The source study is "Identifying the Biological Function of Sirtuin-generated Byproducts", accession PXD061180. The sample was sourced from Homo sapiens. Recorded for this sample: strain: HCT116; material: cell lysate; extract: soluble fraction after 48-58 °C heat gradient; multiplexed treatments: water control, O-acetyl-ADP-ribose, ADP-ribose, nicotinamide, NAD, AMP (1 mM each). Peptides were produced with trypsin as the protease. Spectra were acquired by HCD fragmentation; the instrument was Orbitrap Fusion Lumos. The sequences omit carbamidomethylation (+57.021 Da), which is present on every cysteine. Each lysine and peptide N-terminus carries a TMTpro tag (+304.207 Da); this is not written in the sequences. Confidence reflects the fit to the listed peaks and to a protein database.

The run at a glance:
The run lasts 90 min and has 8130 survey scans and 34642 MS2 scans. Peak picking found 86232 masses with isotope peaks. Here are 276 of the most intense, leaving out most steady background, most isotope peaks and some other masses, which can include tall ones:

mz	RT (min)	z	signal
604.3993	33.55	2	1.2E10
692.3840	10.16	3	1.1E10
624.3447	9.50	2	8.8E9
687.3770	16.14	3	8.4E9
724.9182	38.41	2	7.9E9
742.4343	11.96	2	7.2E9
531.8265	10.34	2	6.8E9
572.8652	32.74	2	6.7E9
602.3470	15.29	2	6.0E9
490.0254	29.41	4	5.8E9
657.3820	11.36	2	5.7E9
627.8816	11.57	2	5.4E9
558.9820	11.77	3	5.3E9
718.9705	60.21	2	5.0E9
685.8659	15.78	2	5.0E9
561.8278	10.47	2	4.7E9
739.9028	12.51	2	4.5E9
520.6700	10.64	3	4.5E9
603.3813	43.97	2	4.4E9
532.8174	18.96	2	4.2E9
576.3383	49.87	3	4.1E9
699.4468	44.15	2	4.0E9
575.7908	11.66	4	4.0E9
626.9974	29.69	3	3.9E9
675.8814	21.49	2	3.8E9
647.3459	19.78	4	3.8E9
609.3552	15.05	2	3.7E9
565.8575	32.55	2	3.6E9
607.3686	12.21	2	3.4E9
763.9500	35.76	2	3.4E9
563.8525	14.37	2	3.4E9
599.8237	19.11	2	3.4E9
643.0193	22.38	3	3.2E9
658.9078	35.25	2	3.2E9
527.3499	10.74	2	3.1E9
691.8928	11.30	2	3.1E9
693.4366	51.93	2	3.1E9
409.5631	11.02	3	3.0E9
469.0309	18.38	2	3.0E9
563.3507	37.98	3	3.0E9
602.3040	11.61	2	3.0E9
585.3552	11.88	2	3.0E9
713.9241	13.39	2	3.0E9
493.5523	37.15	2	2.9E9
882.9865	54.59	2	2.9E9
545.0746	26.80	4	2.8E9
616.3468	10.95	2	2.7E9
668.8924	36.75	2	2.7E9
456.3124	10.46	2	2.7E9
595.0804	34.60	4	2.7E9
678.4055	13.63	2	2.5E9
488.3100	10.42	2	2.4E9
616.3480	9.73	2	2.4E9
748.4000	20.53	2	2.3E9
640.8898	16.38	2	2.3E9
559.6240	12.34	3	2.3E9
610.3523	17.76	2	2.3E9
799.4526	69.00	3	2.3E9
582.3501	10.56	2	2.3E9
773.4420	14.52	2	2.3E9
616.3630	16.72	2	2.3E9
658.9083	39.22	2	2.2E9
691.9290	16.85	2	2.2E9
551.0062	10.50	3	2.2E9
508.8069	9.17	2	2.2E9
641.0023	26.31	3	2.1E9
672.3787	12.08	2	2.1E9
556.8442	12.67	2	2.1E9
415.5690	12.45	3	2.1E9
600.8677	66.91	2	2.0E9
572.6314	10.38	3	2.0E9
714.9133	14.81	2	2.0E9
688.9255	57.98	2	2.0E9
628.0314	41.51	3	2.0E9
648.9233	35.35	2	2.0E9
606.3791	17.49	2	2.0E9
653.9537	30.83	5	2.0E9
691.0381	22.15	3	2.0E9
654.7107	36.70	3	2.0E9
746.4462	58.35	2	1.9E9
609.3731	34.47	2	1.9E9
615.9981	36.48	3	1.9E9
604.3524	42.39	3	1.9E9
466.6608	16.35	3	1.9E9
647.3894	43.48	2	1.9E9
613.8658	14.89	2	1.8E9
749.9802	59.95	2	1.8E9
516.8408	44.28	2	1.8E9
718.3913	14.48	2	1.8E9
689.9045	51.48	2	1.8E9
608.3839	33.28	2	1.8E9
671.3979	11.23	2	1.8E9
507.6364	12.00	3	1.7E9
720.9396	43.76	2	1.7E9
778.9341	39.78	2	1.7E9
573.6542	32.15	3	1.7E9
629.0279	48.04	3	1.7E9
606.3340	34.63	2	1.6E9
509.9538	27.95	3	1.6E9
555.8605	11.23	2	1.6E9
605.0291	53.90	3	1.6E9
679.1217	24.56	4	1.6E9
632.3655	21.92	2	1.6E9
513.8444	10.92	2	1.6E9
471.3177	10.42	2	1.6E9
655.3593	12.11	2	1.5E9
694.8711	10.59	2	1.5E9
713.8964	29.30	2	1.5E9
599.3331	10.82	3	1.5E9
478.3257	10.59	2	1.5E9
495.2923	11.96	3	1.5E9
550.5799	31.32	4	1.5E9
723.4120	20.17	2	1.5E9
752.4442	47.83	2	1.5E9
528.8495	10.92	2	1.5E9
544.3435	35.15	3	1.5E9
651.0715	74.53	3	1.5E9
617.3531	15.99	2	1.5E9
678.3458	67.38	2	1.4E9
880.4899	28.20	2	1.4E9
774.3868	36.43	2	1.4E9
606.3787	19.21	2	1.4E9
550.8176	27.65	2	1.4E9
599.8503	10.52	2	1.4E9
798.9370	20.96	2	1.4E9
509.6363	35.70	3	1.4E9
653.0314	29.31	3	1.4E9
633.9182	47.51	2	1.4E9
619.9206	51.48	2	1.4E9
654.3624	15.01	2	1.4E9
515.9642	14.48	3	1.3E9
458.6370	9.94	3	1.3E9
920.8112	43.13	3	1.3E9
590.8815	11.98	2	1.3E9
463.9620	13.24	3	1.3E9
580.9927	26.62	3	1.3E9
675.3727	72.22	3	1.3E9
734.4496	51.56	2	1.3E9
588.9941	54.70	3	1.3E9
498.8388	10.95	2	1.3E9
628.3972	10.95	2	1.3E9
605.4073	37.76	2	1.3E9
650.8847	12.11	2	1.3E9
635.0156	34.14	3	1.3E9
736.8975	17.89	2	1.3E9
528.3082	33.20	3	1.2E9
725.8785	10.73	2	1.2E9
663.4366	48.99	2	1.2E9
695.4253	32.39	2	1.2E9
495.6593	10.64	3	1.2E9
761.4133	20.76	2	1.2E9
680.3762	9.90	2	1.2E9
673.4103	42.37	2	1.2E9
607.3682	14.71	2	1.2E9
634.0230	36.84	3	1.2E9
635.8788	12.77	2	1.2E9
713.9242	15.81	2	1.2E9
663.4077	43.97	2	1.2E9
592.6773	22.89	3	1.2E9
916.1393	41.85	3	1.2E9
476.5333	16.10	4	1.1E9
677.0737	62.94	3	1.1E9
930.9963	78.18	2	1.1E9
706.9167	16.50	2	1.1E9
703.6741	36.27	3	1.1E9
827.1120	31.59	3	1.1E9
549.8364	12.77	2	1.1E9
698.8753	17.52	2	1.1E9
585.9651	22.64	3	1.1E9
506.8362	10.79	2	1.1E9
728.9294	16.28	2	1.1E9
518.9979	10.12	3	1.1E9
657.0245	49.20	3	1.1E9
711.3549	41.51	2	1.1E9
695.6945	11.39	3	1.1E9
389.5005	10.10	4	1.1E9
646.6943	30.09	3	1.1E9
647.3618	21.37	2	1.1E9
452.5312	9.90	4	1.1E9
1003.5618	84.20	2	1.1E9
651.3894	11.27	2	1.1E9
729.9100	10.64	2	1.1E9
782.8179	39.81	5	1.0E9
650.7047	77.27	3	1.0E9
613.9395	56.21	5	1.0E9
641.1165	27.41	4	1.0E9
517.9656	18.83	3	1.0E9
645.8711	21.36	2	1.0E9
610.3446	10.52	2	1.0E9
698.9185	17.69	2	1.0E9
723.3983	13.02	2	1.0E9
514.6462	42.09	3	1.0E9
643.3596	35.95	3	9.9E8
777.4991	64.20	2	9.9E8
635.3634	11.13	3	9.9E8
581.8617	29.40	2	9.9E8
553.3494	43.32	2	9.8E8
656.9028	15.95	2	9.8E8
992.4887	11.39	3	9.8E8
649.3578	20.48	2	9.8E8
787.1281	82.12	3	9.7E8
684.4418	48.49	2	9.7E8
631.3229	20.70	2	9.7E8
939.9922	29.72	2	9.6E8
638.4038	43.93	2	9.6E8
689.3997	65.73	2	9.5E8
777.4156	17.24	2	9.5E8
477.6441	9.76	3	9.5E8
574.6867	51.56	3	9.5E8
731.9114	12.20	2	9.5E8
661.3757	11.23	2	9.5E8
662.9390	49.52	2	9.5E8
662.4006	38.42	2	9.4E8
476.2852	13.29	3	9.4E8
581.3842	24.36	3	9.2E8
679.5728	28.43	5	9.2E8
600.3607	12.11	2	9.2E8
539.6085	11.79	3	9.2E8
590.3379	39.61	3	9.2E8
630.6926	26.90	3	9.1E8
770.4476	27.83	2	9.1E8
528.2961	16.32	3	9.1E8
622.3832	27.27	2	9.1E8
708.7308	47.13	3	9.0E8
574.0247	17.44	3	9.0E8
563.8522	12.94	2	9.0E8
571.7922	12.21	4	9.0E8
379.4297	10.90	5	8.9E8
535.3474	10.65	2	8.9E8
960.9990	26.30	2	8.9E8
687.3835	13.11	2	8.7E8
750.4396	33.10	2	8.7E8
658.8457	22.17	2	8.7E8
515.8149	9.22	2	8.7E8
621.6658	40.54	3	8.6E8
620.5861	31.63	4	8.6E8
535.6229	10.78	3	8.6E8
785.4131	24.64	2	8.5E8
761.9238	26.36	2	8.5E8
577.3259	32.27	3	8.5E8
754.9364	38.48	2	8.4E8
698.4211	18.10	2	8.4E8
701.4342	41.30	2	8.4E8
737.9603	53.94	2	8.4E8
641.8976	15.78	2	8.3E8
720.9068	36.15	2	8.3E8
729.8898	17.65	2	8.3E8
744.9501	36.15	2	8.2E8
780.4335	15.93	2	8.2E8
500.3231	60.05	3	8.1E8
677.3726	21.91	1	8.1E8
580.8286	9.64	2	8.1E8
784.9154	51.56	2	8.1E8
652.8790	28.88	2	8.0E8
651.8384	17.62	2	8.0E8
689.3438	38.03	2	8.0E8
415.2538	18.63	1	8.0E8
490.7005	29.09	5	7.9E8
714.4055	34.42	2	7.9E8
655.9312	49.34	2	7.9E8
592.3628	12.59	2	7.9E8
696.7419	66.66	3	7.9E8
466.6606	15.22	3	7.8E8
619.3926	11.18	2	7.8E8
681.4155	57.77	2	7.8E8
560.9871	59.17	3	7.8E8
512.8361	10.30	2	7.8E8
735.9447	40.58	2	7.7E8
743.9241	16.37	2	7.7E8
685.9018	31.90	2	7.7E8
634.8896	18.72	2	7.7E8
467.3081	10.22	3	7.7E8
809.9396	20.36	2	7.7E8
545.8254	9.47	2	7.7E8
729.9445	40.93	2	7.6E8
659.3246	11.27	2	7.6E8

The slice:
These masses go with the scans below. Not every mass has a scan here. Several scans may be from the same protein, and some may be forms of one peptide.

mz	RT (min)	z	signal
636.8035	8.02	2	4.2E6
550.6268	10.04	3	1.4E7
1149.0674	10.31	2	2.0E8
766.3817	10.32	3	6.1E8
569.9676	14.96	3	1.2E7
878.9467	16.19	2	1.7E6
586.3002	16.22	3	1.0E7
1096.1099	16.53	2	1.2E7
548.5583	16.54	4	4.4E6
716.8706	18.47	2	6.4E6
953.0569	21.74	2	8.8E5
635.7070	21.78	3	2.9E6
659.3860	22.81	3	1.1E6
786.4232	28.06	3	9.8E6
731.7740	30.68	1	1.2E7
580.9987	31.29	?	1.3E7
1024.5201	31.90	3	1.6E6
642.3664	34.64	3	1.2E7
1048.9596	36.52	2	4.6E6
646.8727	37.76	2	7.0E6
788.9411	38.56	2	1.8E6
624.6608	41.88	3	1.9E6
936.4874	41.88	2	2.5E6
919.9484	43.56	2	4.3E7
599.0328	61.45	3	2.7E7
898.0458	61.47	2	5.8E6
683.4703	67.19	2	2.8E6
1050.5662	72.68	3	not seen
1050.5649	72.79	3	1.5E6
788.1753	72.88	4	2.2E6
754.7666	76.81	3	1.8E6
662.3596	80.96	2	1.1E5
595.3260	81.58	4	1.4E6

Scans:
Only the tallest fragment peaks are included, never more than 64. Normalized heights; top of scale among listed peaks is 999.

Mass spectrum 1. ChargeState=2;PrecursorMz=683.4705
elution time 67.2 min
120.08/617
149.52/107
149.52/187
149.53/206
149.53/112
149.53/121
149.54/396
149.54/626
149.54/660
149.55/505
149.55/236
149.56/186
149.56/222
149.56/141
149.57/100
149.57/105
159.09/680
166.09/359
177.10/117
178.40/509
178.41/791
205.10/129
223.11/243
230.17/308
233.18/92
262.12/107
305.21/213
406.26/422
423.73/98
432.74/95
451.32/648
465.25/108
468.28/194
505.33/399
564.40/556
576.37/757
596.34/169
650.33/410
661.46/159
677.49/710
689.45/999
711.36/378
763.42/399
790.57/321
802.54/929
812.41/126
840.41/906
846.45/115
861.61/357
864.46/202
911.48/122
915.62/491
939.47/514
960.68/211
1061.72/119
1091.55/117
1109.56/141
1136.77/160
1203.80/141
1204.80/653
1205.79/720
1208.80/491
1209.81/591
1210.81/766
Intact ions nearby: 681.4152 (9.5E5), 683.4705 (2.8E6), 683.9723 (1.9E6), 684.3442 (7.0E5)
What each peak is: y1 +K at 451.32 | y2 +L at 564.40 | y3 +L at 677.49 | y4 +I at 790.57 | y5 +A at 861.61 | y6 +V at 960.68 | b1 +T at 406.26 | b2 +V at 505.33 | b3 +A at 576.37 | b4 +I at 689.45 | b5 +L at 802.54 | b6 +L at 915.62 | a4 at 661.46 | whole tag at 305.21
Possible sequences:
1) TVAILLK: confident
Protein: Receptor-type tyrosine-protein phosphatase gamma (PTPRG, P23470)

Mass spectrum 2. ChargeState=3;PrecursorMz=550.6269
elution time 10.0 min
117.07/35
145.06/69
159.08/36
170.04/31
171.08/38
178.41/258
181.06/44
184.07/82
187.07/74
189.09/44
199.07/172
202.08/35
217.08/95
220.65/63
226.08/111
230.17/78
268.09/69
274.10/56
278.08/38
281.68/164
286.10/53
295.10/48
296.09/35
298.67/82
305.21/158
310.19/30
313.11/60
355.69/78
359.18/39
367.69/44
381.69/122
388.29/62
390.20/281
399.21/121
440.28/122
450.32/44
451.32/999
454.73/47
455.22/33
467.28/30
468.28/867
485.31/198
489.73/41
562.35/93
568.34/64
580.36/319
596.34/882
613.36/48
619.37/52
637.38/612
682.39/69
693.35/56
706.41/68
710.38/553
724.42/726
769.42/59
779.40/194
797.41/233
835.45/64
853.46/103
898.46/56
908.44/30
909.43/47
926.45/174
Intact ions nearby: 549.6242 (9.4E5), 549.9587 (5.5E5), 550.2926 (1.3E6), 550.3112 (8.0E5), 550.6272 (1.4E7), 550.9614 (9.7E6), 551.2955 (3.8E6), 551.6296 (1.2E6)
What each peak is: y1 +K at 451.32 | y2 +E at 580.36 | y3 +G at 637.38 | y4 +S at 724.42 | y5 +E at 853.46 | b1 +Y at 468.28 | b2 +Q at 596.34 | b3 +N at 710.38 | b4 +S at 797.41 | b5 +E at 926.45 | y2-H2O at 562.35 | y2-H2O^2+ at 281.68 | y3-H2O at 619.37 | y3-H2O^2+ at 310.19 | y4-H2O at 706.41 | y5-H2O at 835.45 | b3-NH3 at 693.35 | b4-H2O at 779.40 | b5-H2O at 908.44 | b5-NH3 at 909.43 | a1 at 440.28 | a2 at 568.34 | a3 at 682.39 | a4 at 769.42 | a5 at 898.46 | internal SG-CO at 117.07 | internal SG at 145.06 | internal GE-CO at 159.08 | internal NS-H2O at 184.07 | internal GE at 187.07 | internal SE-CO at 189.09 | internal SE-H2O at 199.07 | internal NS at 202.08 | internal SE at 217.08 | internal ESG at 274.10 | whole tag at 305.21
Possible sequences:
1) YQNSESGEK: confident
Protein: Y-box-binding protein 1 (YBX1, P67809)

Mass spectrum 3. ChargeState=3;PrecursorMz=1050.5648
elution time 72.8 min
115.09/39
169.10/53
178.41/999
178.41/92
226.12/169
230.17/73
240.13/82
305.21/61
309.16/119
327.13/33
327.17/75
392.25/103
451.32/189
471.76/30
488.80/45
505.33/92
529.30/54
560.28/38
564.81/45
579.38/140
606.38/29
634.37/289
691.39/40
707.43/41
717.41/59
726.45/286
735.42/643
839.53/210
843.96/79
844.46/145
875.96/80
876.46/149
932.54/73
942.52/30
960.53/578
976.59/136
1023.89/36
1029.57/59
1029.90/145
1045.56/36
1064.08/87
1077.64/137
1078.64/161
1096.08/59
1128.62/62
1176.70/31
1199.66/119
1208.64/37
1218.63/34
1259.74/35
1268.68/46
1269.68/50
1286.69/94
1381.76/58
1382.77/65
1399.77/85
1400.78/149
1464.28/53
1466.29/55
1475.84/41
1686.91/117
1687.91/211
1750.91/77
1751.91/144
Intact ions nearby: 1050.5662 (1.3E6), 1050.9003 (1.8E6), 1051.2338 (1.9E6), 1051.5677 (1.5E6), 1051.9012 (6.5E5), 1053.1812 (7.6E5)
What each peak is: y1 +K at 451.32 | y2 +Q at 579.38 | y3 +F at 726.45 | y4 +L at 839.53 | y5 +H at 976.59 | y5^2+ at 488.80 | y6 +T at 1077.64 | y7 +V at 1176.70 | y12 at 1750.91 | y12^2+ at 875.96 | b1 +S at 392.25 | b2 +L at 505.33 | b3 +E at 634.37 | b4 +T at 735.42 | b6 +PQ at 960.53 | b8 +PA at 1128.62 | b9 +A at 1199.66 | b10 +S at 1286.69 | b11 +L at 1399.77 | y8-CH4SO at 1259.74 | y12-CH4SO at 1686.91 | y12-CH4SO^2+ at 843.96 | b4-H2O at 717.41 | b6-H2O at 942.52 | b10-H2O at 1268.68 | b11-H2O at 1381.76 | a3 at 606.38 | a4 at 707.43 | a6 at 932.54 | internal PA at 169.10 | internal PQ at 226.12 | internal PAA at 240.13 | internal TPQ-H2O at 309.16 | internal PDN at 327.13 | internal TPQ at 327.17 | whole tag at 305.21 | y12-CH4SO^2+ isotope at 844.46 | y12^2+ isotope at 876.46 | y6 isotope at 1078.64 | b10-H2O isotope at 1269.68 | b11-H2O isotope at 1382.77 | y12-CH4SO isotope at 1687.91 | y12 isotope at 1751.91
Possible sequences:
1) SLETPQPAASLPDNTM[+15.9949]VTHLFQK: confident
Protein: Serine/threonine-protein phosphatase 6 regulatory subunit 2 (PPP6R2, O75170)

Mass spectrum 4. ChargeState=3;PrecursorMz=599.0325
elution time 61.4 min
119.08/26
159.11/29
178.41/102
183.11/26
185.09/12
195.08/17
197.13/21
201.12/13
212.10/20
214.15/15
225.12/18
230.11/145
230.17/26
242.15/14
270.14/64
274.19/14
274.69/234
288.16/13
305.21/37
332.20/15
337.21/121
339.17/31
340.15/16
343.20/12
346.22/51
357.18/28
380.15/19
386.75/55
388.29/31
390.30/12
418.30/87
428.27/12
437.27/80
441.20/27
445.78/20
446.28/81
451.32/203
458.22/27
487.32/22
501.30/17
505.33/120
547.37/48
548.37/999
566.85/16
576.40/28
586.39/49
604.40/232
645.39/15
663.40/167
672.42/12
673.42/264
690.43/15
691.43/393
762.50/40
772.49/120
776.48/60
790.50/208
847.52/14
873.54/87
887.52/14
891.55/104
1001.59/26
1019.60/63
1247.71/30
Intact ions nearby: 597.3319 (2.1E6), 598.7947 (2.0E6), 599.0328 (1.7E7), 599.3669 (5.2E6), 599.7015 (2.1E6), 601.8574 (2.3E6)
What each peak is: y1 +K at 451.32 | y2 +P at 548.37 | y2^2+ at 274.69 | y3 +D at 663.40 | y3^2+ at 332.20 | y4 +L at 776.48 | b1 +L at 418.30 | b2 +S at 505.33 | b3 +V at 604.40 | b4 +S at 691.43 | b5 +V at 790.50 | b6 +T at 891.55 | b7 +Q at 1019.60 | b9 +LD at 1247.71 | y3-H2O at 645.39 | y5-NH3 at 887.52 | b2-H2O at 487.32 | b3-H2O at 586.39 | b4-H2O at 673.42 | b5-H2O at 772.49 | b6-H2O at 873.54 | b7-H2O at 1001.59 | a1 at 390.30 | a3 at 576.40 | a5 at 762.50 | internal VT-H2O at 183.11 | internal VT at 201.12 | internal TQ-H2O at 212.10 | internal QL-CO at 214.15 | internal TQ at 230.11 | internal QL at 242.15 | internal SVT-H2O at 270.14 | internal SVT at 288.16 | internal TQL at 343.20 | internal QLD at 357.18 | internal TQLD at 458.22 | whole tag at 305.21
Possible sequences:
1) LSVSVTQLDPK: confident
Protein: Actin-binding protein WASF1 (WASF1, Q92558)

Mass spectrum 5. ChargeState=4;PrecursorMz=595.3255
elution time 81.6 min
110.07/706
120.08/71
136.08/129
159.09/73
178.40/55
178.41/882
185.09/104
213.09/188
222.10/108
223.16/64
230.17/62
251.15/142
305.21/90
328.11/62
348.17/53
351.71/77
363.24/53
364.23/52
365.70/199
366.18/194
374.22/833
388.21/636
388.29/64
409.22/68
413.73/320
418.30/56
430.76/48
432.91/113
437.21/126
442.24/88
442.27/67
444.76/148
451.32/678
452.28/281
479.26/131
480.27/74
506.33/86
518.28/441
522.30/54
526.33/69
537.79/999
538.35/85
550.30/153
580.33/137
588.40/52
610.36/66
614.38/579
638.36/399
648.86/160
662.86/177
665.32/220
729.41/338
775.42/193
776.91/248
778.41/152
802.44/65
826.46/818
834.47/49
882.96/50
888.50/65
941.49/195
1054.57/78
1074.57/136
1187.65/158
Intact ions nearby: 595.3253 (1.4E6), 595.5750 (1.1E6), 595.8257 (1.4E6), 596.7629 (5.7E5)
What each peak is: y1 +K at 451.32 | y2 +Y at 614.38 | y3 +D at 729.41 | y4 +P at 826.46 | y4^2+ at 413.73 | y5 +D at 941.49 | y6 +L at 1054.57 | y11^2+ at 802.44 | b1 +F at 452.28 | b2 +W at 638.36 | b3 +H at 775.42 | b3^2+ at 388.21 | b4 +I at 888.50 | b4^2+ at 444.76 | b5^2+ +A at 480.27 | b6 +D at 1074.57 | b6^2+ at 537.79 | b7 +L at 1187.65 | b8^2+ +H at 662.86 | b8^3+ at 442.24 | b10^2+ +LD at 776.91 | b10^3+ at 518.28 | b12^2+ +PD at 882.96 | a2 at 610.36 | internal DP-CO at 185.09 | internal DP at 213.09 | internal HI-CO at 223.16 | internal HI at 251.15 | internal DPD at 328.11 | internal LHL at 364.23 | internal DLH at 366.18 | internal HIAD at 437.21 | internal DLHL at 479.26 | imm H at 110.07 | imm F at 120.08 | imm Y at 136.08 | imm W at 159.09 | whole tag at 305.21
Possible sequences:
1) FWHIADLHLDPDYK: confident
Protein: Acid sphingomyelinase-like phosphodiesterase 3b (SMPDL3B, Q92485)

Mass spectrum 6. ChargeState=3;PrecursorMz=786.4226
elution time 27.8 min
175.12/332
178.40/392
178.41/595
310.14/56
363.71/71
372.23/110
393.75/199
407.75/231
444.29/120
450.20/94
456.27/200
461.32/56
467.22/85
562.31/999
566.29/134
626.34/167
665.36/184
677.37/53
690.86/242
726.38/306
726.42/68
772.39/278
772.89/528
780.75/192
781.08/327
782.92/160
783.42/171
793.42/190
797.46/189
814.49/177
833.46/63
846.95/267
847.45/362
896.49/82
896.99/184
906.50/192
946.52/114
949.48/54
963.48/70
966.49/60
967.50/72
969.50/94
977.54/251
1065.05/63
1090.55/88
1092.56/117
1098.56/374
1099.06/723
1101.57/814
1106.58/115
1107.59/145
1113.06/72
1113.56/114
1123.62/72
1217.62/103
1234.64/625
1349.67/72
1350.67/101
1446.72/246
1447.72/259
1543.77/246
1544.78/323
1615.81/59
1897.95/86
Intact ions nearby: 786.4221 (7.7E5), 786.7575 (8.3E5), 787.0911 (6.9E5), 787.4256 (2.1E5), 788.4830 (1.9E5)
What each peak is: y1 +R at 175.12 | y3 +YE at 467.22 | y4 +V at 566.29 | y5 +V at 665.36 | y6 +Q at 793.42 | y7 +L at 906.50 | y8 +A at 977.54 | y9 +E at 1106.58 | y10 +Q at 1234.64 | y11 +D at 1349.67 | y12 +P at 1446.72 | y13 +P at 1543.77 | y13^2+ at 772.39 | b1 +R at 461.32 | b4^2+ +PGQ at 372.23 | b5 +A at 814.49 | b5^2+ at 407.75 | b6^2+ +P at 456.27 | b8 +PD at 1123.62 | b8^2+ at 562.31 | b9^2+ +Q at 626.34 | b10^2+ +E at 690.86 | b11^2+ +A at 726.38 | b12^2+ +L at 782.92 | b13^2+ +Q at 846.95 | b14^2+ +V at 896.49 | y3-NH3 at 450.20 | y10-NH3 at 1217.62 | b4-NH3 at 726.42 | b4-NH3^2+ at 363.71 | b5-NH3 at 797.46 | precursor-NH3^3+ at 780.75 | internal PPD at 310.14 | precursor-NH3^3+ isotope at 781.08 | b12^2+ isotope at 783.42 | b13^2+ isotope at 847.45 | y9 isotope at 1107.59 | y11 isotope at 1350.67 | y12 isotope at 1447.72 | y13 isotope at 1544.78
Possible sequences:
1) RPGQAPPDQEALQVVYER: confident
Protein: ADP-ribosylation factor-binding protein GGA2 (GGA2, Q9UJY4)

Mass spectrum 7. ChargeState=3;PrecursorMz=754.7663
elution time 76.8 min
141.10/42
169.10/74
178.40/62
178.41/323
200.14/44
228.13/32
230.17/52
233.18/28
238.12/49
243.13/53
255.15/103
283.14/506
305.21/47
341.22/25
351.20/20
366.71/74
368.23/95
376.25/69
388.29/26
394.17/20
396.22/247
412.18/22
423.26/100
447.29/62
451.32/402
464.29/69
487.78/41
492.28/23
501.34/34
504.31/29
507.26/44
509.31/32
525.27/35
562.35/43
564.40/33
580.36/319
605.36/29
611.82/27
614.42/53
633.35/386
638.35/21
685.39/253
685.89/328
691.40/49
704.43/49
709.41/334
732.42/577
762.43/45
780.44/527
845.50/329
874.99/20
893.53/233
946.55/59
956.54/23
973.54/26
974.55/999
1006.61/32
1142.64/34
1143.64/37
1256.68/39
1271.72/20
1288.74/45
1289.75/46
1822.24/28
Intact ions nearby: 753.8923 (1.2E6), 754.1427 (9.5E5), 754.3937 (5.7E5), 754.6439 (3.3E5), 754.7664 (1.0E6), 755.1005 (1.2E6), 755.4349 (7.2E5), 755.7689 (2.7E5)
What each peak is: y1 +K at 451.32 | y2 +E at 580.36 | y3 +E at 709.41 | y4 +A at 780.44 | y5 +L at 893.53 | y6 +L at 1006.61 | y9 +PAN at 1288.74 | b1 +A at 376.25 | b2 +A at 447.29 | b3 +G at 504.31 | b4 +E at 633.35 | b5 +V at 732.42 | b6 +L at 845.50 | b7 +E at 974.55 | b9 +PA at 1142.64 | b10 +N at 1256.68 | y2-H2O at 562.35 | y3-H2O at 691.40 | y4-H2O at 762.43 | y9-NH3 at 1271.72 | b7-H2O at 956.54 | a4 at 605.36 | a5 at 704.43 | a7 at 946.55 | internal PA-CO at 141.10 | internal PA at 169.10 | internal NL-CO at 200.14 | internal NL at 228.13 | internal LE at 243.13 | internal PAN at 283.14 | internal NLL at 341.22 | internal PANL at 396.22 | internal EPAN at 412.18 | internal PANLL at 509.31 | whole tag at 305.21 | b9 isotope at 1143.64 | y9 isotope at 1289.75
Possible sequences:
1) AAGEVLEPANLLAEEK: confident
Protein: V-type proton ATPase subunit D (ATP6V1D, Q9Y5K8)

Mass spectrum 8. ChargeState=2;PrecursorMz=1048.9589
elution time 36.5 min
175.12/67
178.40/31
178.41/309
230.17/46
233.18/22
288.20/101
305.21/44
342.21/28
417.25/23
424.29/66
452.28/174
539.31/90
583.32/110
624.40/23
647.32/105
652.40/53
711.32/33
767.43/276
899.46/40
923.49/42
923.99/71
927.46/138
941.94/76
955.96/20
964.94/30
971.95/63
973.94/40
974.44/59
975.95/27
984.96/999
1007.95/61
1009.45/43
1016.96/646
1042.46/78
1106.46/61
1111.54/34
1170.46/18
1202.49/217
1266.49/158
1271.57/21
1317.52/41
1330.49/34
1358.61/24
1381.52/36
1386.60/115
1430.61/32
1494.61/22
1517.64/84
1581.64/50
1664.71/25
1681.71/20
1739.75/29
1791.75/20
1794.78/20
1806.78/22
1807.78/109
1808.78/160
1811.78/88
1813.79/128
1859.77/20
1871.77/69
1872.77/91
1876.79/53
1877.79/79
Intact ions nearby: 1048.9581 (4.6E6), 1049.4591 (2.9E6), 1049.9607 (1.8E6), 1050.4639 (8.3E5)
What each peak is: y1 +R at 175.12 | y2 +L at 288.20 | y3 +E at 417.25 | y5 +M[+15.9949]M[+15.9949] at 711.32 | y9 at 1170.46 | y10 +C at 1330.49 | b1 +F at 452.28 | b2 +S at 539.31 | b3 +L at 652.40 | b4 +D at 767.43 | b5 +C at 927.46 | b7 +PS at 1111.54 | b8 +C at 1271.57 | b9 +D at 1386.60 | y5-CH4SO at 647.32 | y9-CH4SO at 1106.46 | y10-CH4SO at 1266.49 | y11-CH4SO at 1381.52 | y12-CH4SO at 1494.61 | y13-CH4SO at 1581.64 | a1 at 424.29 | a3 at 624.40 | a5 at 899.46 | a9 at 1358.61 | precursor-CH4SO^2+ at 1016.96 | whole tag at 305.21
Possible sequences:
1) FSLDCPSCDM[+15.9949]M[+15.9949]ELR: confident
Protein: Cell division cycle and apoptosis regulator protein 1 (CCAR1, Q8IX12)

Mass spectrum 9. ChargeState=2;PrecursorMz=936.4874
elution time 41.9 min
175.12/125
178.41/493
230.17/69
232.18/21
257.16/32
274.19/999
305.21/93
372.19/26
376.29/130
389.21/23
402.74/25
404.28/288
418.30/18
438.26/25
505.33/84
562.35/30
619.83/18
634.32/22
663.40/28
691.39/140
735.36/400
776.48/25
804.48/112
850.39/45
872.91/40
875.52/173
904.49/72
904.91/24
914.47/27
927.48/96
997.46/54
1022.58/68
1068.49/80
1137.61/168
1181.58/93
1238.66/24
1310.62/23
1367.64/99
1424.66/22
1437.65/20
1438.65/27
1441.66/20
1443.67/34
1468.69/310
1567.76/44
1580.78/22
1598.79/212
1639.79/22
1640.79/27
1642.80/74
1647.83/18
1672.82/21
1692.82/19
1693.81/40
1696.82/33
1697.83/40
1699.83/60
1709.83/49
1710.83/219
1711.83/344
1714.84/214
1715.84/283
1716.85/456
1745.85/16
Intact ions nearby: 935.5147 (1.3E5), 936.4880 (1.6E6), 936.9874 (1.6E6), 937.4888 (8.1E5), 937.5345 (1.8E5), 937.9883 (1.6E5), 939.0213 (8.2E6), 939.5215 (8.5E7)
What each peak is: y1 +R at 175.12 | y2 +V at 274.19 | y3 +D at 389.21 | y6 +SSA at 634.32 | y7 +T at 735.36 | y8 +D at 850.39 | y9 +F at 997.46 | y10 +A at 1068.49 | y11 +L at 1181.58 | y12 +E at 1310.62 | y13 +G at 1367.64 | y14 +T at 1468.69 | b1 +V at 404.28 | b2 +T at 505.33 | b3 +G at 562.35 | b4 +E at 691.39 | b5 +L at 804.48 | b6 +A at 875.52 | b7 +F at 1022.58 | b8 +D at 1137.61 | b9 +T at 1238.66 | b13 at 1598.79 | y2-NH3 at 257.16 | y3-NH3 at 372.19 | b13-H2O at 1580.78 | a1 at 376.29 | a4 at 663.40 | a5 at 776.48 | precursor-H2O^2+ at 927.48 | whole tag at 305.21
Possible sequences:
1) VTGELAFDTSSADVR: confident
Protein: Condensin-2 complex subunit G2 (NCAPG2, Q86XI2)

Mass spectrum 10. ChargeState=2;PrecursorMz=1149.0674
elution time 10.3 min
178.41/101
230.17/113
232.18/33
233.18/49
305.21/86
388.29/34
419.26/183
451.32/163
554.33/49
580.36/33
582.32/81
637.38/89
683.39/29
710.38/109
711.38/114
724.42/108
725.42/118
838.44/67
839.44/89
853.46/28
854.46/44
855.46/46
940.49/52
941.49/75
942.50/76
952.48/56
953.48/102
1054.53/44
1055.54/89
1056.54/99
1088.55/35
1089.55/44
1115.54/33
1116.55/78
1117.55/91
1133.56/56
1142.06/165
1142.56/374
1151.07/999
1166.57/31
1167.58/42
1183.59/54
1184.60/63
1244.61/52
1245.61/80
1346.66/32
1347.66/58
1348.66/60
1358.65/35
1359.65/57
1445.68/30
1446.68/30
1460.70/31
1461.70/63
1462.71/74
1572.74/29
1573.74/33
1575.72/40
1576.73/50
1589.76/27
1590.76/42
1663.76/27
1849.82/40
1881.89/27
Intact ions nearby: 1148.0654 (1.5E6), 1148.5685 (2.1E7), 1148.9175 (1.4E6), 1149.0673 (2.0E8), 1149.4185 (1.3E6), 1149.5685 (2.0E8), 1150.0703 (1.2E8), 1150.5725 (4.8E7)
Relative to scan 2, this peptide measures about 647.26 Da heavier. The peaks in common include scan 2's y1, y2, y3, y4 and y5. Shifted by that mass: scan 2's b1 to 1115.54 (b6 here).
What each peak is: y1 +K at 451.32 | y2 +E at 580.36 | y3 +G at 637.38 | y4 +S at 724.42 | y5 +E at 853.46 | y6 +S at 940.49 | y7 +N at 1054.53 | b1 +N at 419.26 | b2 +Y at 582.32 | b3 +Q at 710.38 | b4 +Q at 838.44 | b5 +N at 952.48 | b6 +Y at 1115.54 | a2 at 554.33 | whole tag at 305.21
Possible sequences:
1) NYQQNYQNSESGEK: confident
Protein: Y-box-binding protein 1 (YBX1, P67809)

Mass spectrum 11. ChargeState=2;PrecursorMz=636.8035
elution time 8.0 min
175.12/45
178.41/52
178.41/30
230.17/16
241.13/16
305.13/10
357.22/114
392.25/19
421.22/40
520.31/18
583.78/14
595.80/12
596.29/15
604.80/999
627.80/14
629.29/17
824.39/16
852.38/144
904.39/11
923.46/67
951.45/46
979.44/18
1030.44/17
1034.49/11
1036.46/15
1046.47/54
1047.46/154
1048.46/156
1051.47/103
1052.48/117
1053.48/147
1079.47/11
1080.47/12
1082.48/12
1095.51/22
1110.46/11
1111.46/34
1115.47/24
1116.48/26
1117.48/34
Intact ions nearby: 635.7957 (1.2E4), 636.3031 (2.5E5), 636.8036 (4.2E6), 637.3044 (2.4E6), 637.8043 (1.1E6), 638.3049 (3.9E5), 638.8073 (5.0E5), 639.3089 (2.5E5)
What each peak is: y1 +R at 175.12 | y3 +VM[+15.9949] at 421.22 | b1 +S at 392.25 | b2 +Q at 520.31 | b5 +CGD at 852.38 | b6 +V at 951.45 | y2-NH3 at 305.13 | y3-CH4SO at 357.22 | b7-CH4SO at 1034.49 | b7-H2O at 1080.47 | a5 at 824.39 | a6 at 923.46 | precursor-CH4SO^2+ at 604.80 | precursor-H2O^2+ at 627.80
Possible sequences:
1) SQCGDVM[+15.9949]R: leaning
Protein: Myosin light chain 6B (MYL6B, P14649) (or a close relative), if the peptide is right

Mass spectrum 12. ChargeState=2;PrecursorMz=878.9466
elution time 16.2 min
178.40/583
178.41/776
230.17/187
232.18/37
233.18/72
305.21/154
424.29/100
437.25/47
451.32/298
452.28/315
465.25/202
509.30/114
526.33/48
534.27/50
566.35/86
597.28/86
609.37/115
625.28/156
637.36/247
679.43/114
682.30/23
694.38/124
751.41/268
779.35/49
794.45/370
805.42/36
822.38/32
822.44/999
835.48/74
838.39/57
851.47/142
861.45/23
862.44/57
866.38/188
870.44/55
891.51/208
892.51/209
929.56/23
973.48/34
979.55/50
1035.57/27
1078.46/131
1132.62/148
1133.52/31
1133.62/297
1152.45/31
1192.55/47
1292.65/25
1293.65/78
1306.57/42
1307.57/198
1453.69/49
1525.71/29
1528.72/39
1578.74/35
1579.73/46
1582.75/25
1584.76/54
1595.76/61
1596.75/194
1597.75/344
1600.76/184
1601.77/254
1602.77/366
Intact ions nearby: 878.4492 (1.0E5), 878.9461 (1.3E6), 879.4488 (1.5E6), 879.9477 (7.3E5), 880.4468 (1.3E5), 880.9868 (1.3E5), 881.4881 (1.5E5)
What each peak is: y1 +K at 451.32 | y2 +D at 566.35 | y3 +I at 679.43 | y5 +PD at 891.51 | y7 +GS at 1035.57 | y8 +P at 1132.62 | y9 +C at 1292.65 | b1 +C at 465.25 | b2 +C at 625.28 | b4 +PG at 779.35 | b5 +S at 866.38 | b7 +PD at 1078.46 | b9 +ID at 1306.57 | a1 at 437.25 | a2 at 597.28 | a5 at 838.39 | precursor-NH3^2+ at 870.44 | whole tag at 305.21 | y5 isotope at 892.51
Possible sequences:
1) CCPGSPDIDK: confident
Protein: Epithelial splicing regulatory protein 1 (ESRP1, Q6NXG1)

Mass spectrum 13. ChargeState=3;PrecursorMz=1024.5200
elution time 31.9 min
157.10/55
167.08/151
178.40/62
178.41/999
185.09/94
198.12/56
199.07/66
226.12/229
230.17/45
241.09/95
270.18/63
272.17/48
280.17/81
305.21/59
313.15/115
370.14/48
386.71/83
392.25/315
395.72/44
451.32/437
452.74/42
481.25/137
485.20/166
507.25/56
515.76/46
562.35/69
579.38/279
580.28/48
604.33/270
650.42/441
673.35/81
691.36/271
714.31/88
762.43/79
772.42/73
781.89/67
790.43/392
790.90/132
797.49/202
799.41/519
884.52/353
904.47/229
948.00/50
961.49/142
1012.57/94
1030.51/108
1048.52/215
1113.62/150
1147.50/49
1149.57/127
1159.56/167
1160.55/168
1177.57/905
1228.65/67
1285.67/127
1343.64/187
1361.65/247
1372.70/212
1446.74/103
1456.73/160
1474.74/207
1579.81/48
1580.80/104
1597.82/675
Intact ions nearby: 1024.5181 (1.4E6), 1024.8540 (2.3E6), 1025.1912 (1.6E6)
What each peak is: y1 +K at 451.32 | y2 +Q at 579.38 | y3 +A at 650.42 | y4 +F at 797.49 | y5 +S at 884.52 | y6 +Q at 1012.57 | y7 +T at 1113.62 | y8 +D at 1228.65 | y9 +G at 1285.67 | y10 +S at 1372.70 | y12 +PQ at 1597.82 | y12^2+ at 799.41 | y15^2+ +PSI at 948.00 | b1 +S at 392.25 | b3 +PD at 604.33 | b4 +S at 691.36 | b5 +V at 790.43 | b6 +N at 904.47 | b7 +G at 961.49 | b8 +S at 1048.52 | b9 +E at 1177.57 | b11 +PS at 1361.65 | b12 +I at 1474.74 | y2-NH3 at 562.35 | y12-H2O at 1579.81 | y12-NH3 at 1580.80 | y12-NH3^2+ at 790.90 | b4-H2O at 673.35 | b5-H2O at 772.42 | b8-H2O at 1030.51 | b9-H2O at 1159.56 | b11-H2O at 1343.64 | b12-H2O at 1456.73 | a5 at 762.43 | a9 at 1149.57 | a12 at 1446.74 | internal PS-CO at 157.10 | internal PS-H2O at 167.08 | internal PS at 185.09 | internal PQ-CO at 198.12 | internal PQ at 226.12 | internal PQS at 313.15 | internal PQSGD at 485.20 | whole tag at 305.21 | b9-H2O isotope at 1160.55
Possible sequences:
1) SPDSVNGSEPSIPQSGDTQSFAQK: confident
Protein: Isoform 5 of Golgin subfamily A member 4 (GOLGA4, Q13439-5)

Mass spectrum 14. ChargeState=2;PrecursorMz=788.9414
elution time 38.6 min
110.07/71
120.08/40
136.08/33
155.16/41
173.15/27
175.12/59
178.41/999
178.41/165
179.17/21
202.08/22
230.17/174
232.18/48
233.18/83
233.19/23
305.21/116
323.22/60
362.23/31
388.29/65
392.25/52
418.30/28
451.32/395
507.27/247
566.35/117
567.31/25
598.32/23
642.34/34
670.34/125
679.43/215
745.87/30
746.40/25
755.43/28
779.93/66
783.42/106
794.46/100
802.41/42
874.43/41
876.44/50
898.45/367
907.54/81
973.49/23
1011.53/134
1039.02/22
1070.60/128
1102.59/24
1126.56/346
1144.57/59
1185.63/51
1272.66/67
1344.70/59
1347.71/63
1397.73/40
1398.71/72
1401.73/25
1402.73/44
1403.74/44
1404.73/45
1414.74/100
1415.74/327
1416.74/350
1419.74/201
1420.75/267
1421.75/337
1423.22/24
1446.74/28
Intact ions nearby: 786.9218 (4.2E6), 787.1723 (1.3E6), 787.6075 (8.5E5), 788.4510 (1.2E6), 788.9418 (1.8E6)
What each peak is: y1 +K at 451.32 | y2 +D at 566.35 | y3 +L at 679.43 | y4 +D at 794.46 | y5 +L at 907.54 | y6 +Y at 1070.60 | y7 +D at 1185.63 | b1 +S at 392.25 | b2 +D at 507.27 | b3 +Y at 670.34 | b4 +L at 783.42 | b5 +D at 898.45 | b6 +L at 1011.53 | b7 +D at 1126.56 | a3 at 642.34 | a4 at 755.43 | precursor-H2O^2+ at 779.93 | imm Y at 136.08 | whole tag at 305.21
Possible sequences:
1) SDYLDLDK: confident
Protein: RAD51-associated protein 1 (RAD51AP1, Q96B01)

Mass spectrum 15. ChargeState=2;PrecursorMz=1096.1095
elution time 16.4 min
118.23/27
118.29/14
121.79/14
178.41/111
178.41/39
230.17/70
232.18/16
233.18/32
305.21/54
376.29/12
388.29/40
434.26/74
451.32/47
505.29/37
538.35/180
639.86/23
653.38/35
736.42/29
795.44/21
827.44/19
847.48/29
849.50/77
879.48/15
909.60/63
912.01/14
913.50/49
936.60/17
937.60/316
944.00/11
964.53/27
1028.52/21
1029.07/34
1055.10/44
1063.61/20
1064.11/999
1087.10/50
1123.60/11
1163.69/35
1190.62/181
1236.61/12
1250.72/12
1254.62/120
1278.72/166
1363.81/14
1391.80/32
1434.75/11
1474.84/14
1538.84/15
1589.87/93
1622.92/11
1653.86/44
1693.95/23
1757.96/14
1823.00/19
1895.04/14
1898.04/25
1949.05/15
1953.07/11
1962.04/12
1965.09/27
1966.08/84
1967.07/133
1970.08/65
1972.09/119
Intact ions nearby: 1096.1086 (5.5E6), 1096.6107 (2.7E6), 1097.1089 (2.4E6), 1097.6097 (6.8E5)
What each peak is: y1 +K at 451.32 | y2 +S at 538.35 | y3 +D at 653.38 | y5 +LM[+15.9949] at 913.50 | y6 +D at 1028.52 | y8 +PE at 1254.62 | y10 +AK at 1757.96 | y10^2+ at 879.48 | b1 +E at 434.26 | b2 +A at 505.29 | b3 +K at 937.60 | b5 +PE at 1163.69 | b6 +D at 1278.72 | b6^2+ at 639.86 | b7 +L at 1391.80 | b8 +M[+15.9949] at 1538.84 | b9 +D at 1653.86 | b9^2+ at 827.44 | y4-CH4SO at 736.42 | y5-CH4SO at 849.50 | y6-CH4SO at 964.53 | y8-CH4SO at 1190.62 | y8-H2O at 1236.61 | y9-CH4SO at 1622.92 | y10-CH4SO at 1693.95 | y10-CH4SO^2+ at 847.48 | b8-CH4SO at 1474.84 | b9-CH4SO at 1589.87 | a3 at 909.60 | a6 at 1250.72 | a7 at 1363.81 | precursor-CH4SO^2+ at 1064.11 | precursor-H2O^2+ at 1087.10 | whole tag at 305.21
Possible sequences:
1) EAKPEDLM[+15.9949]DSK: confident
Protein: Vesicle-associated membrane protein-associated protein B/C (VAPB, O95292)

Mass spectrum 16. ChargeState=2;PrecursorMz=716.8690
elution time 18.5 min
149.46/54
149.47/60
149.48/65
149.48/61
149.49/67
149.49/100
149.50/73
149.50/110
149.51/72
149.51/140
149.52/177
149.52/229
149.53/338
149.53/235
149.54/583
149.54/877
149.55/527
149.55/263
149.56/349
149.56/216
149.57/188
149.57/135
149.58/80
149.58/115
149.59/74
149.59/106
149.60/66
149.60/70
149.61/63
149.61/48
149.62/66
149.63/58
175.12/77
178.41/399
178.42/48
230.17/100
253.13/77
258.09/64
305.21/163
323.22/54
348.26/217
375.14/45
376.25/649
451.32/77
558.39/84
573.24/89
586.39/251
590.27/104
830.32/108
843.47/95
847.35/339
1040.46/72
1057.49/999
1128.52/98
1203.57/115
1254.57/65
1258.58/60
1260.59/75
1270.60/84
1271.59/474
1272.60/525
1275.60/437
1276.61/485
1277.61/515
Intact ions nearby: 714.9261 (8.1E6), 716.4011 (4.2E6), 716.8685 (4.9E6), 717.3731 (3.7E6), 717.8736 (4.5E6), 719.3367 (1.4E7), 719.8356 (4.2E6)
What each peak is: y1 +R at 175.12 | y5 at 590.27 | y7 +PC at 847.35 | y9 +PL at 1057.49 | b1 +A at 376.25 | b3 +PL at 586.39 | b5 +PC at 843.47 | y3-NH3 at 375.14 | y5-NH3 at 573.24 | y7-NH3 at 830.32 | y9-NH3 at 1040.46 | a1 at 348.26 | a3 at 558.39 | whole tag at 305.21
Possible sequences:
1) APLPCPTCGR: fairly confident
Protein: Zinc finger protein 579 (ZNF579, Q8NAF0)

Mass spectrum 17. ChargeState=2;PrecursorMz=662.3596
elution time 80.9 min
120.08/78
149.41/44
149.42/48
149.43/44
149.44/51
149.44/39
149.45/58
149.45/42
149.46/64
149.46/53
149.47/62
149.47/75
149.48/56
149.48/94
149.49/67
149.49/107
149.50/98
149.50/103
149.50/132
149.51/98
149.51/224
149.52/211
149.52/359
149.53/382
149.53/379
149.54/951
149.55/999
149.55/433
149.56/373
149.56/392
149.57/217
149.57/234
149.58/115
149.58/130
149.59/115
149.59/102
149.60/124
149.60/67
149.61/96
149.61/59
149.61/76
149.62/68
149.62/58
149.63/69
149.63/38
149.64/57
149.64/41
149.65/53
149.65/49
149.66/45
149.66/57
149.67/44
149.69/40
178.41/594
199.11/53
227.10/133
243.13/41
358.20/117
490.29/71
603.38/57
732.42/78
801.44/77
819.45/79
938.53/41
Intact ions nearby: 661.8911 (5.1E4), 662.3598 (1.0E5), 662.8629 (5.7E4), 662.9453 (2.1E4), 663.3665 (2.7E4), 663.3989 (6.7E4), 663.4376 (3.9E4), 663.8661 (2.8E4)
What each peak is: y3 +PEL at 358.20 | b2 +NA at 490.29 | b3 +L at 603.38 | b4 +E at 732.42 | b5 +S at 819.45 | y2-H2O at 243.13 | b5-H2O at 801.44 | imm F at 120.08
Possible sequences:
1) NALESFPEL: tentative
Protein: Glutamine and serine-rich protein 1 (QSER1, Q2KHR3), if the peptide is right

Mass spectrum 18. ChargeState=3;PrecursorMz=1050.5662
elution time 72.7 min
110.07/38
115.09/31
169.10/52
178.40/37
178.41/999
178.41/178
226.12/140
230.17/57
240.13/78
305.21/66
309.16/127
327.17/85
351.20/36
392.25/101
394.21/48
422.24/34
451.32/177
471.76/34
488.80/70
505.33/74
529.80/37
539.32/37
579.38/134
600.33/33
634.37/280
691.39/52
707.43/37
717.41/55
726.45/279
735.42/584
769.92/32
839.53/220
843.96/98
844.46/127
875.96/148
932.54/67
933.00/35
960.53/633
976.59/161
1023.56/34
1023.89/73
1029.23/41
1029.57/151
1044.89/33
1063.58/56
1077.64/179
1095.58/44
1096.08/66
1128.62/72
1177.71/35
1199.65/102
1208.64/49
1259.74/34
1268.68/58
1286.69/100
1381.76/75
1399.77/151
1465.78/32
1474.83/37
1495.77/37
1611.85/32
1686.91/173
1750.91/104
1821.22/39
Same precursor as scan 3 and at about the same time. Shared peaks include scan 3's y2, y3, y4, y5, y5^2+, y6, y12 and y12^2+.
What each peak is: y1 +K at 451.32 | y2 +Q at 579.38 | y3 +F at 726.45 | y4 +L at 839.53 | y5 +H at 976.59 | y5^2+ at 488.80 | y6 +T at 1077.64 | y6^2+ at 539.32 | y10^2+ at 769.92 | y12 +PD at 1750.91 | y12^2+ at 875.96 | y17^2+ at 1095.58 | b1 +S at 392.25 | b2 +L at 505.33 | b3 +E at 634.37 | b4 +T at 735.42 | b6 +PQ at 960.53 | b8 +PA at 1128.62 | b9 +A at 1199.65 | b10 +S at 1286.69 | b11 +L at 1399.77 | b13 +PD at 1611.85 | y8-CH4SO at 1259.74 | y10-CH4SO at 1474.83 | y12-CH4SO at 1686.91 | y12-CH4SO^2+ at 843.96 | y17-CH4SO^2+ at 1063.58 | b4-H2O at 717.41 | b10-H2O at 1268.68 | b11-H2O at 1381.76 | a4 at 707.43 | a6 at 932.54 | precursor-CH4SO^3+ at 1029.23 | precursor-NH3^3+ at 1044.89 | internal PA at 169.10 | internal PQ at 226.12 | internal PAA at 240.13 | internal TPQ-H2O at 309.16 | internal TPQ at 327.17 | internal PQPA at 394.21 | imm H at 110.07 | whole tag at 305.21 | y12-CH4SO^2+ isotope at 844.46 | y17^2+ isotope at 1096.08
Possible sequences:
1) SLETPQPAASLPDNTM[+15.9949]VTHLFQK: confident
Protein: Serine/threonine-protein phosphatase 6 regulatory subunit 2 (PPP6R2, O75170)

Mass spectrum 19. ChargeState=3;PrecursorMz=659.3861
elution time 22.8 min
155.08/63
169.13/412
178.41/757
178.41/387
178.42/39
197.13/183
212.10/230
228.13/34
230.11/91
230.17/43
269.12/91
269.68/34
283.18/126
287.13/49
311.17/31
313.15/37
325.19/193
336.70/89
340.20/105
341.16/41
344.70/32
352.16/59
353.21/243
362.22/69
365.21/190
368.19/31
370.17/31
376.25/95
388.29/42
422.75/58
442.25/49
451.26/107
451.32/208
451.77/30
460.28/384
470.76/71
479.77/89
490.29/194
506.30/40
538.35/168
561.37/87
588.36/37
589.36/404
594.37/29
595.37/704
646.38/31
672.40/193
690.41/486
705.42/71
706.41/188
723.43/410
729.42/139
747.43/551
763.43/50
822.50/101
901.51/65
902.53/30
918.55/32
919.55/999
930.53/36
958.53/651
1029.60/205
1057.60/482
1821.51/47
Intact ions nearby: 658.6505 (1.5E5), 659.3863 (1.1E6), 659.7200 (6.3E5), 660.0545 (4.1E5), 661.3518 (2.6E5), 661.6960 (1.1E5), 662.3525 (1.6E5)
What each peak is: y1 +K at 451.32 | y2 +S at 538.35 | y2^2+ at 269.68 | y3 +G at 595.37 | y4 +Q at 723.43 | y4^2+ at 362.22 | y5 +V at 822.50 | y6 +P at 919.55 | y6^2+ at 460.28 | b1 +A at 376.25 | b2 +N at 490.29 | b3 +V at 589.36 | b4 +T at 690.41 | b5 +G at 747.43 | b7 +PG at 901.51 | b8 +G at 958.53 | b9 +V at 1057.60 | y4-H2O at 705.42 | y4-NH3 at 706.41 | y4-H2O^2+ at 353.21 | y6-NH3 at 902.53 | y6-NH3^2+ at 451.77 | b4-H2O at 672.40 | b5-H2O at 729.42 | a3 at 561.37 | a8 at 930.53 | a9 at 1029.60 | internal GP at 155.08 | internal VP-CO at 169.13 | internal VP at 197.13 | internal GPG at 212.10 | internal VQ at 228.13 | internal GPGG at 269.12 | internal PGGV at 311.17 | internal TGPG at 313.15 | internal PVQ at 325.19
Possible sequences:
1) ANVTGPGGVPVQGSK: confident
Protein: Y-box-binding protein 1 (YBX1, P67809)

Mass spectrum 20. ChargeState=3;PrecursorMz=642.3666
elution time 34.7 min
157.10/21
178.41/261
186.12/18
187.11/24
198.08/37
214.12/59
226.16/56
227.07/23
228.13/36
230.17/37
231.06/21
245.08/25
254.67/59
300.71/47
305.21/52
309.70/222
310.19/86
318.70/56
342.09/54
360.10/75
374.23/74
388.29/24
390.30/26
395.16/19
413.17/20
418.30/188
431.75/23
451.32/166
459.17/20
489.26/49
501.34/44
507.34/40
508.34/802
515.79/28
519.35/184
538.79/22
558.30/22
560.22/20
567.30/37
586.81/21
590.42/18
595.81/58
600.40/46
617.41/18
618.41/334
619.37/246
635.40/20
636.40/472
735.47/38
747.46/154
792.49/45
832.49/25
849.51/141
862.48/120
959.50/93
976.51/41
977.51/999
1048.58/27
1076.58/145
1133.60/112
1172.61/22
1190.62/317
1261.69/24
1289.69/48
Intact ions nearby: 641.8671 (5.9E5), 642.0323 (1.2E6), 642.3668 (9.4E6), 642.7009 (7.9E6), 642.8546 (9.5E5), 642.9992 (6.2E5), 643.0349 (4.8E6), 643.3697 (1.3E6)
What each peak is: y1 +K at 451.32 | y1^2+ at 226.16 | y2 +G at 508.34 | y2^2+ at 254.67 | y3 +Q at 636.40 | y3^2+ at 318.70 | y4 +V at 735.47 | y5 +G at 792.49 | y6 +G at 849.51 | b1 +I at 418.30 | b2 +T at 519.35 | b3 +V at 618.41 | b4 +E at 747.46 | b5 +D at 862.48 | b6 +D at 977.51 | b7 +V at 1076.58 | b8 +G at 1133.60 | b9 +G at 1190.62 | b10 +V at 1289.69 | y3-NH3 at 619.37 | y3-NH3^2+ at 310.19 | y6-NH3 at 832.49 | b2-H2O at 501.34 | b3-H2O at 600.40 | b6-H2O at 959.50 | b9-H2O at 1172.61 | a1 at 390.30 | a3 at 590.42 | a7 at 1048.58 | a10 at 1261.69 | internal VG at 157.10 | internal VGG at 214.12 | internal ED-H2O at 227.07 | internal VQ at 228.13 | internal DD at 231.06 | internal ED at 245.08 | internal EDD-H2O at 342.09 | internal EDD at 360.10 | internal VEDD at 459.17 | whole tag at 305.21
Possible sequences:
1) ITVEDDVGGVQGK: confident
Protein: RAD51-associated protein 1 (RAD51AP1, Q96B01)

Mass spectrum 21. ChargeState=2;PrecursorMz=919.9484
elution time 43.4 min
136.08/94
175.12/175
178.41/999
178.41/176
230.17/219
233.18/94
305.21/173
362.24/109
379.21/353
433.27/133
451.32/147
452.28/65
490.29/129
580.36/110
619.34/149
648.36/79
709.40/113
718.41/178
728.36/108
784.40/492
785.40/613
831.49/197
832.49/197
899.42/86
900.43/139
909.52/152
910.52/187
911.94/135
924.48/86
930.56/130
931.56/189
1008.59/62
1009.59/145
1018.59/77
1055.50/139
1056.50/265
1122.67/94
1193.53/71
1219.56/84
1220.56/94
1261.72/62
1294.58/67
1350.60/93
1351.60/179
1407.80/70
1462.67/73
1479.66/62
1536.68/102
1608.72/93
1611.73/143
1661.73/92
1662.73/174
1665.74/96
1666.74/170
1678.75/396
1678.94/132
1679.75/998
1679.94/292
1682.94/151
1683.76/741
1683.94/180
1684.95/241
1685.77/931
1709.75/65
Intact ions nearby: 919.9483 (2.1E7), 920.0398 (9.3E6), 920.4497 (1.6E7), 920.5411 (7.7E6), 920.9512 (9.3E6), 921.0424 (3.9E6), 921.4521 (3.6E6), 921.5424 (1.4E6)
What each peak is: y1 +R at 175.12 | y3 +GF at 379.21 | y6 +YLE at 784.40 | y7 +D at 899.42 | b1 +G at 362.24 | b2 +Q at 490.29 | b4 +GT at 648.36 | b7 +YED at 1055.50 | imm Y at 136.08 | whole tag at 305.21
Possible sequences:
1) GQGTYEDYLEGFR: fairly confident
Protein: Myosin light chain 6B (MYL6B, P14649)

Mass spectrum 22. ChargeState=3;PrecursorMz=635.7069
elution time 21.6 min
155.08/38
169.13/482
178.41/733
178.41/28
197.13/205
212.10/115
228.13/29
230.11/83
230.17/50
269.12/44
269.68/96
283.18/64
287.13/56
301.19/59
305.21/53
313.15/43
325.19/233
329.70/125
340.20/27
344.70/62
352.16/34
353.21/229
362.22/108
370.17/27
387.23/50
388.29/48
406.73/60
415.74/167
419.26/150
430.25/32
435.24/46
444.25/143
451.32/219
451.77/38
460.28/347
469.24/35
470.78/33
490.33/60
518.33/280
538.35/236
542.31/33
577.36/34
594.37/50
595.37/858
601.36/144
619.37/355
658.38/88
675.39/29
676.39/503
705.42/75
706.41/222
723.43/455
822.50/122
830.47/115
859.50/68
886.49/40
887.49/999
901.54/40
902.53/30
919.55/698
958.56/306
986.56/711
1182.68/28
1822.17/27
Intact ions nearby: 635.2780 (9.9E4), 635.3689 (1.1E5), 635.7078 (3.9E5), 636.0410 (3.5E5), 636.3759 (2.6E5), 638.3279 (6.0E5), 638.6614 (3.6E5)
Compared with scan 19, the neutral mass is about 71.04 Da lighter. Recurring here: scan 19's y2, y2^2+, y3, y4, y4^2+, y5, y6 and y6^2+. Shifted by that mass: scan 19's b2 to 419.26 (b1 here), b3 to 518.33 (b2 here), b4 to 619.37 (b3 here), b5 to 676.39 (b4 here), b7 to 830.47 (b6 here).
What each peak is: y1 +K at 451.32 | y2 +S at 538.35 | y2^2+ at 269.68 | y3 +G at 595.37 | y4 +Q at 723.43 | y4^2+ at 362.22 | y5 +V at 822.50 | y6 +P at 919.55 | y6^2+ at 460.28 | b1 +N at 419.26 | b2 +V at 518.33 | b3 +T at 619.37 | b4 +G at 676.39 | b6 +PG at 830.47 | b7 +G at 887.49 | b8 +V at 986.56 | b10 +PV at 1182.68 | y3-H2O at 577.36 | y4-H2O at 705.42 | y4-NH3 at 706.41 | y4-H2O^2+ at 353.21 | y6-H2O at 901.54 | y6-NH3 at 902.53 | y6-NH3^2+ at 451.77 | b3-H2O at 601.36 | b4-H2O at 658.38 | a2 at 490.33 | a7 at 859.50 | a8 at 958.56 | internal GP at 155.08 | internal VP-CO at 169.13 | internal VP at 197.13 | internal GPG at 212.10 | internal VQ at 228.13 | internal GPGG at 269.12 | internal TGPG at 313.15 | internal PVQ at 325.19 | internal PVQGS at 469.24 | whole tag at 305.21
Possible sequences:
1) NVTGPGGVPVQGSK: confident
Protein: Y-box-binding protein 1 (YBX1, P67809)

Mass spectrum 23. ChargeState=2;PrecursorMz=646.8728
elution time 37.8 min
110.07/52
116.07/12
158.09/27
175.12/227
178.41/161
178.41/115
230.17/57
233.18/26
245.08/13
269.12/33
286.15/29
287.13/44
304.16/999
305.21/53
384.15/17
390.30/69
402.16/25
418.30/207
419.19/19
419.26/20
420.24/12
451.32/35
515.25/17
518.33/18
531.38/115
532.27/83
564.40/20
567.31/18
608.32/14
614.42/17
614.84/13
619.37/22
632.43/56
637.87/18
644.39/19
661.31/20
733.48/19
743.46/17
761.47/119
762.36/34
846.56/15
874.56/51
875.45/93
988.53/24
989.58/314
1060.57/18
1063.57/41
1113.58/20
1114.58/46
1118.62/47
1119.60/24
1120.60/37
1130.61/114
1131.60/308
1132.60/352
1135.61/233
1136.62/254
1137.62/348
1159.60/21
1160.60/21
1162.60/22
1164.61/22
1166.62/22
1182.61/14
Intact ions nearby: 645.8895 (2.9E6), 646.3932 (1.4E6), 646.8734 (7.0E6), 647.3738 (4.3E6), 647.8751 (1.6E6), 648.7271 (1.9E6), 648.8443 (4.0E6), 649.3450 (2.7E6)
What each peak is: y1 +R at 175.12 | y2 +E at 304.16 | y3 +D at 419.19 | y4 +L at 532.27 | y5 +E at 661.31 | y6 +T at 762.36 | y7 +I at 875.45 | b1 +I at 418.30 | b2 +I at 531.38 | b3 +T at 632.43 | b4 +E at 761.47 | b5 +L at 874.56 | b6 +D at 989.58 | b7 +E at 1118.62 | y1-NH3 at 158.09 | y2-H2O at 286.15 | y2-NH3 at 287.13 | y3-NH3 at 402.16 | y4-NH3 at 515.25 | b3-H2O at 614.42 | b4-H2O at 743.46 | a1 at 390.30 | a4 at 733.48 | a5 at 846.56 | precursor-H2O^2+ at 637.87 | internal DE at 245.08 | whole tag at 305.21
Possible sequences:
1) IITELDER: confident
Protein: V-type proton ATPase subunit D (ATP6V1D, Q9Y5K8)

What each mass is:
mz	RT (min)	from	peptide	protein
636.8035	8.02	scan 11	SQCGDVM[+15.9949]R (uncertain)	MYL6B (or a close relative), if the peptide is right
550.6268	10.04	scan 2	YQNSESGEK	YBX1
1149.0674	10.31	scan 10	NYQQNYQNSESGEK	YBX1
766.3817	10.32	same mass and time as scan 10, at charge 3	NYQQNYQNSESGEK	YBX1
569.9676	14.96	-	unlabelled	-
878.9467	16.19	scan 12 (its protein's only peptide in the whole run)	CCPGSPDIDK	ESRP1 (rests on one peptide)
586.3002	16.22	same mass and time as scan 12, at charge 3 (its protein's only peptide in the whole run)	CCPGSPDIDK	ESRP1 (rests on one peptide)
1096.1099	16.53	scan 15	EAKPEDLM[+15.9949]DSK	VAPB
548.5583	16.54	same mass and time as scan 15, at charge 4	EAKPEDLM[+15.9949]DSK	VAPB
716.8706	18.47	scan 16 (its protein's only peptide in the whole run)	APLPCPTCGR	ZNF579 (rests on one peptide)
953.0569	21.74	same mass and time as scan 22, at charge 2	NVTGPGGVPVQGSK	YBX1
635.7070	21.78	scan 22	NVTGPGGVPVQGSK	YBX1
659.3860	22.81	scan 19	ANVTGPGGVPVQGSK	YBX1
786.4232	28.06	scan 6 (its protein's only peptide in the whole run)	RPGQAPPDQEALQVVYER	GGA2 (rests on one peptide)
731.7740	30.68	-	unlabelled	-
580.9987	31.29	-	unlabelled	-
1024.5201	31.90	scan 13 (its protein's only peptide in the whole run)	SPDSVNGSEPSIPQSGDTQSFAQK	GOLGA4 (rests on one peptide)
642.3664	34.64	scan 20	ITVEDDVGGVQGK	RAD51AP1
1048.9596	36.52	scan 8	FSLDCPSCDM[+15.9949]M[+15.9949]ELR	CCAR1
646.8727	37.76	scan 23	IITELDER	ATP6V1D
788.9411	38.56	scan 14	SDYLDLDK	RAD51AP1
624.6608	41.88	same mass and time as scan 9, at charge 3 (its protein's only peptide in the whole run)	VTGELAFDTSSADVR	NCAPG2 (rests on one peptide)
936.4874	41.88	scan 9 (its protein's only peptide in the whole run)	VTGELAFDTSSADVR	NCAPG2 (rests on one peptide)
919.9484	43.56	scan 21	GQGTYEDYLEGFR	MYL6B
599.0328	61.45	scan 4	LSVSVTQLDPK	WASF1
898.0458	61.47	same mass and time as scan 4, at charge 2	LSVSVTQLDPK	WASF1
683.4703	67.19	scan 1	TVAILLK	PTPRG
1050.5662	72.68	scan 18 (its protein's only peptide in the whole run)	SLETPQPAASLPDNTM[+15.9949]VTHLFQK	PPP6R2 (rests on one peptide)
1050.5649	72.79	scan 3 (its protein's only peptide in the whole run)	SLETPQPAASLPDNTM[+15.9949]VTHLFQK	PPP6R2 (rests on one peptide)
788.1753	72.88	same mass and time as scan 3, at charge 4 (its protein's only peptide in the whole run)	SLETPQPAASLPDNTM[+15.9949]VTHLFQK	PPP6R2 (rests on one peptide)
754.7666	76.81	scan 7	AAGEVLEPANLLAEEK	ATP6V1D
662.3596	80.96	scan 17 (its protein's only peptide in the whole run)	NALESFPEL (uncertain)	QSER1, if the peptide is right (rests on one peptide)
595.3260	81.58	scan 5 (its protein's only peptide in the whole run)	FWHIADLHLDPDYK	SMPDL3B (rests on one peptide)

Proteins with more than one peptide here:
- Scans 2, 10, 19 and 22: 4 peptides of Y-box-binding protein 1 (YBX1, P67809). These scans cover residues 123-137 and 157-170 of its 324 residues.
- Scans 7 and 23: 2 peptides of V-type proton ATPase subunit D (ATP6V1D, Q9Y5K8). These scans cover residues 187-194 and 225-240 of its 247 residues.
- Scans 14 and 20: 2 peptides of RAD51-associated protein 1 (RAD51AP1, Q96B01). These scans cover residues 149-169 of its 352 residues.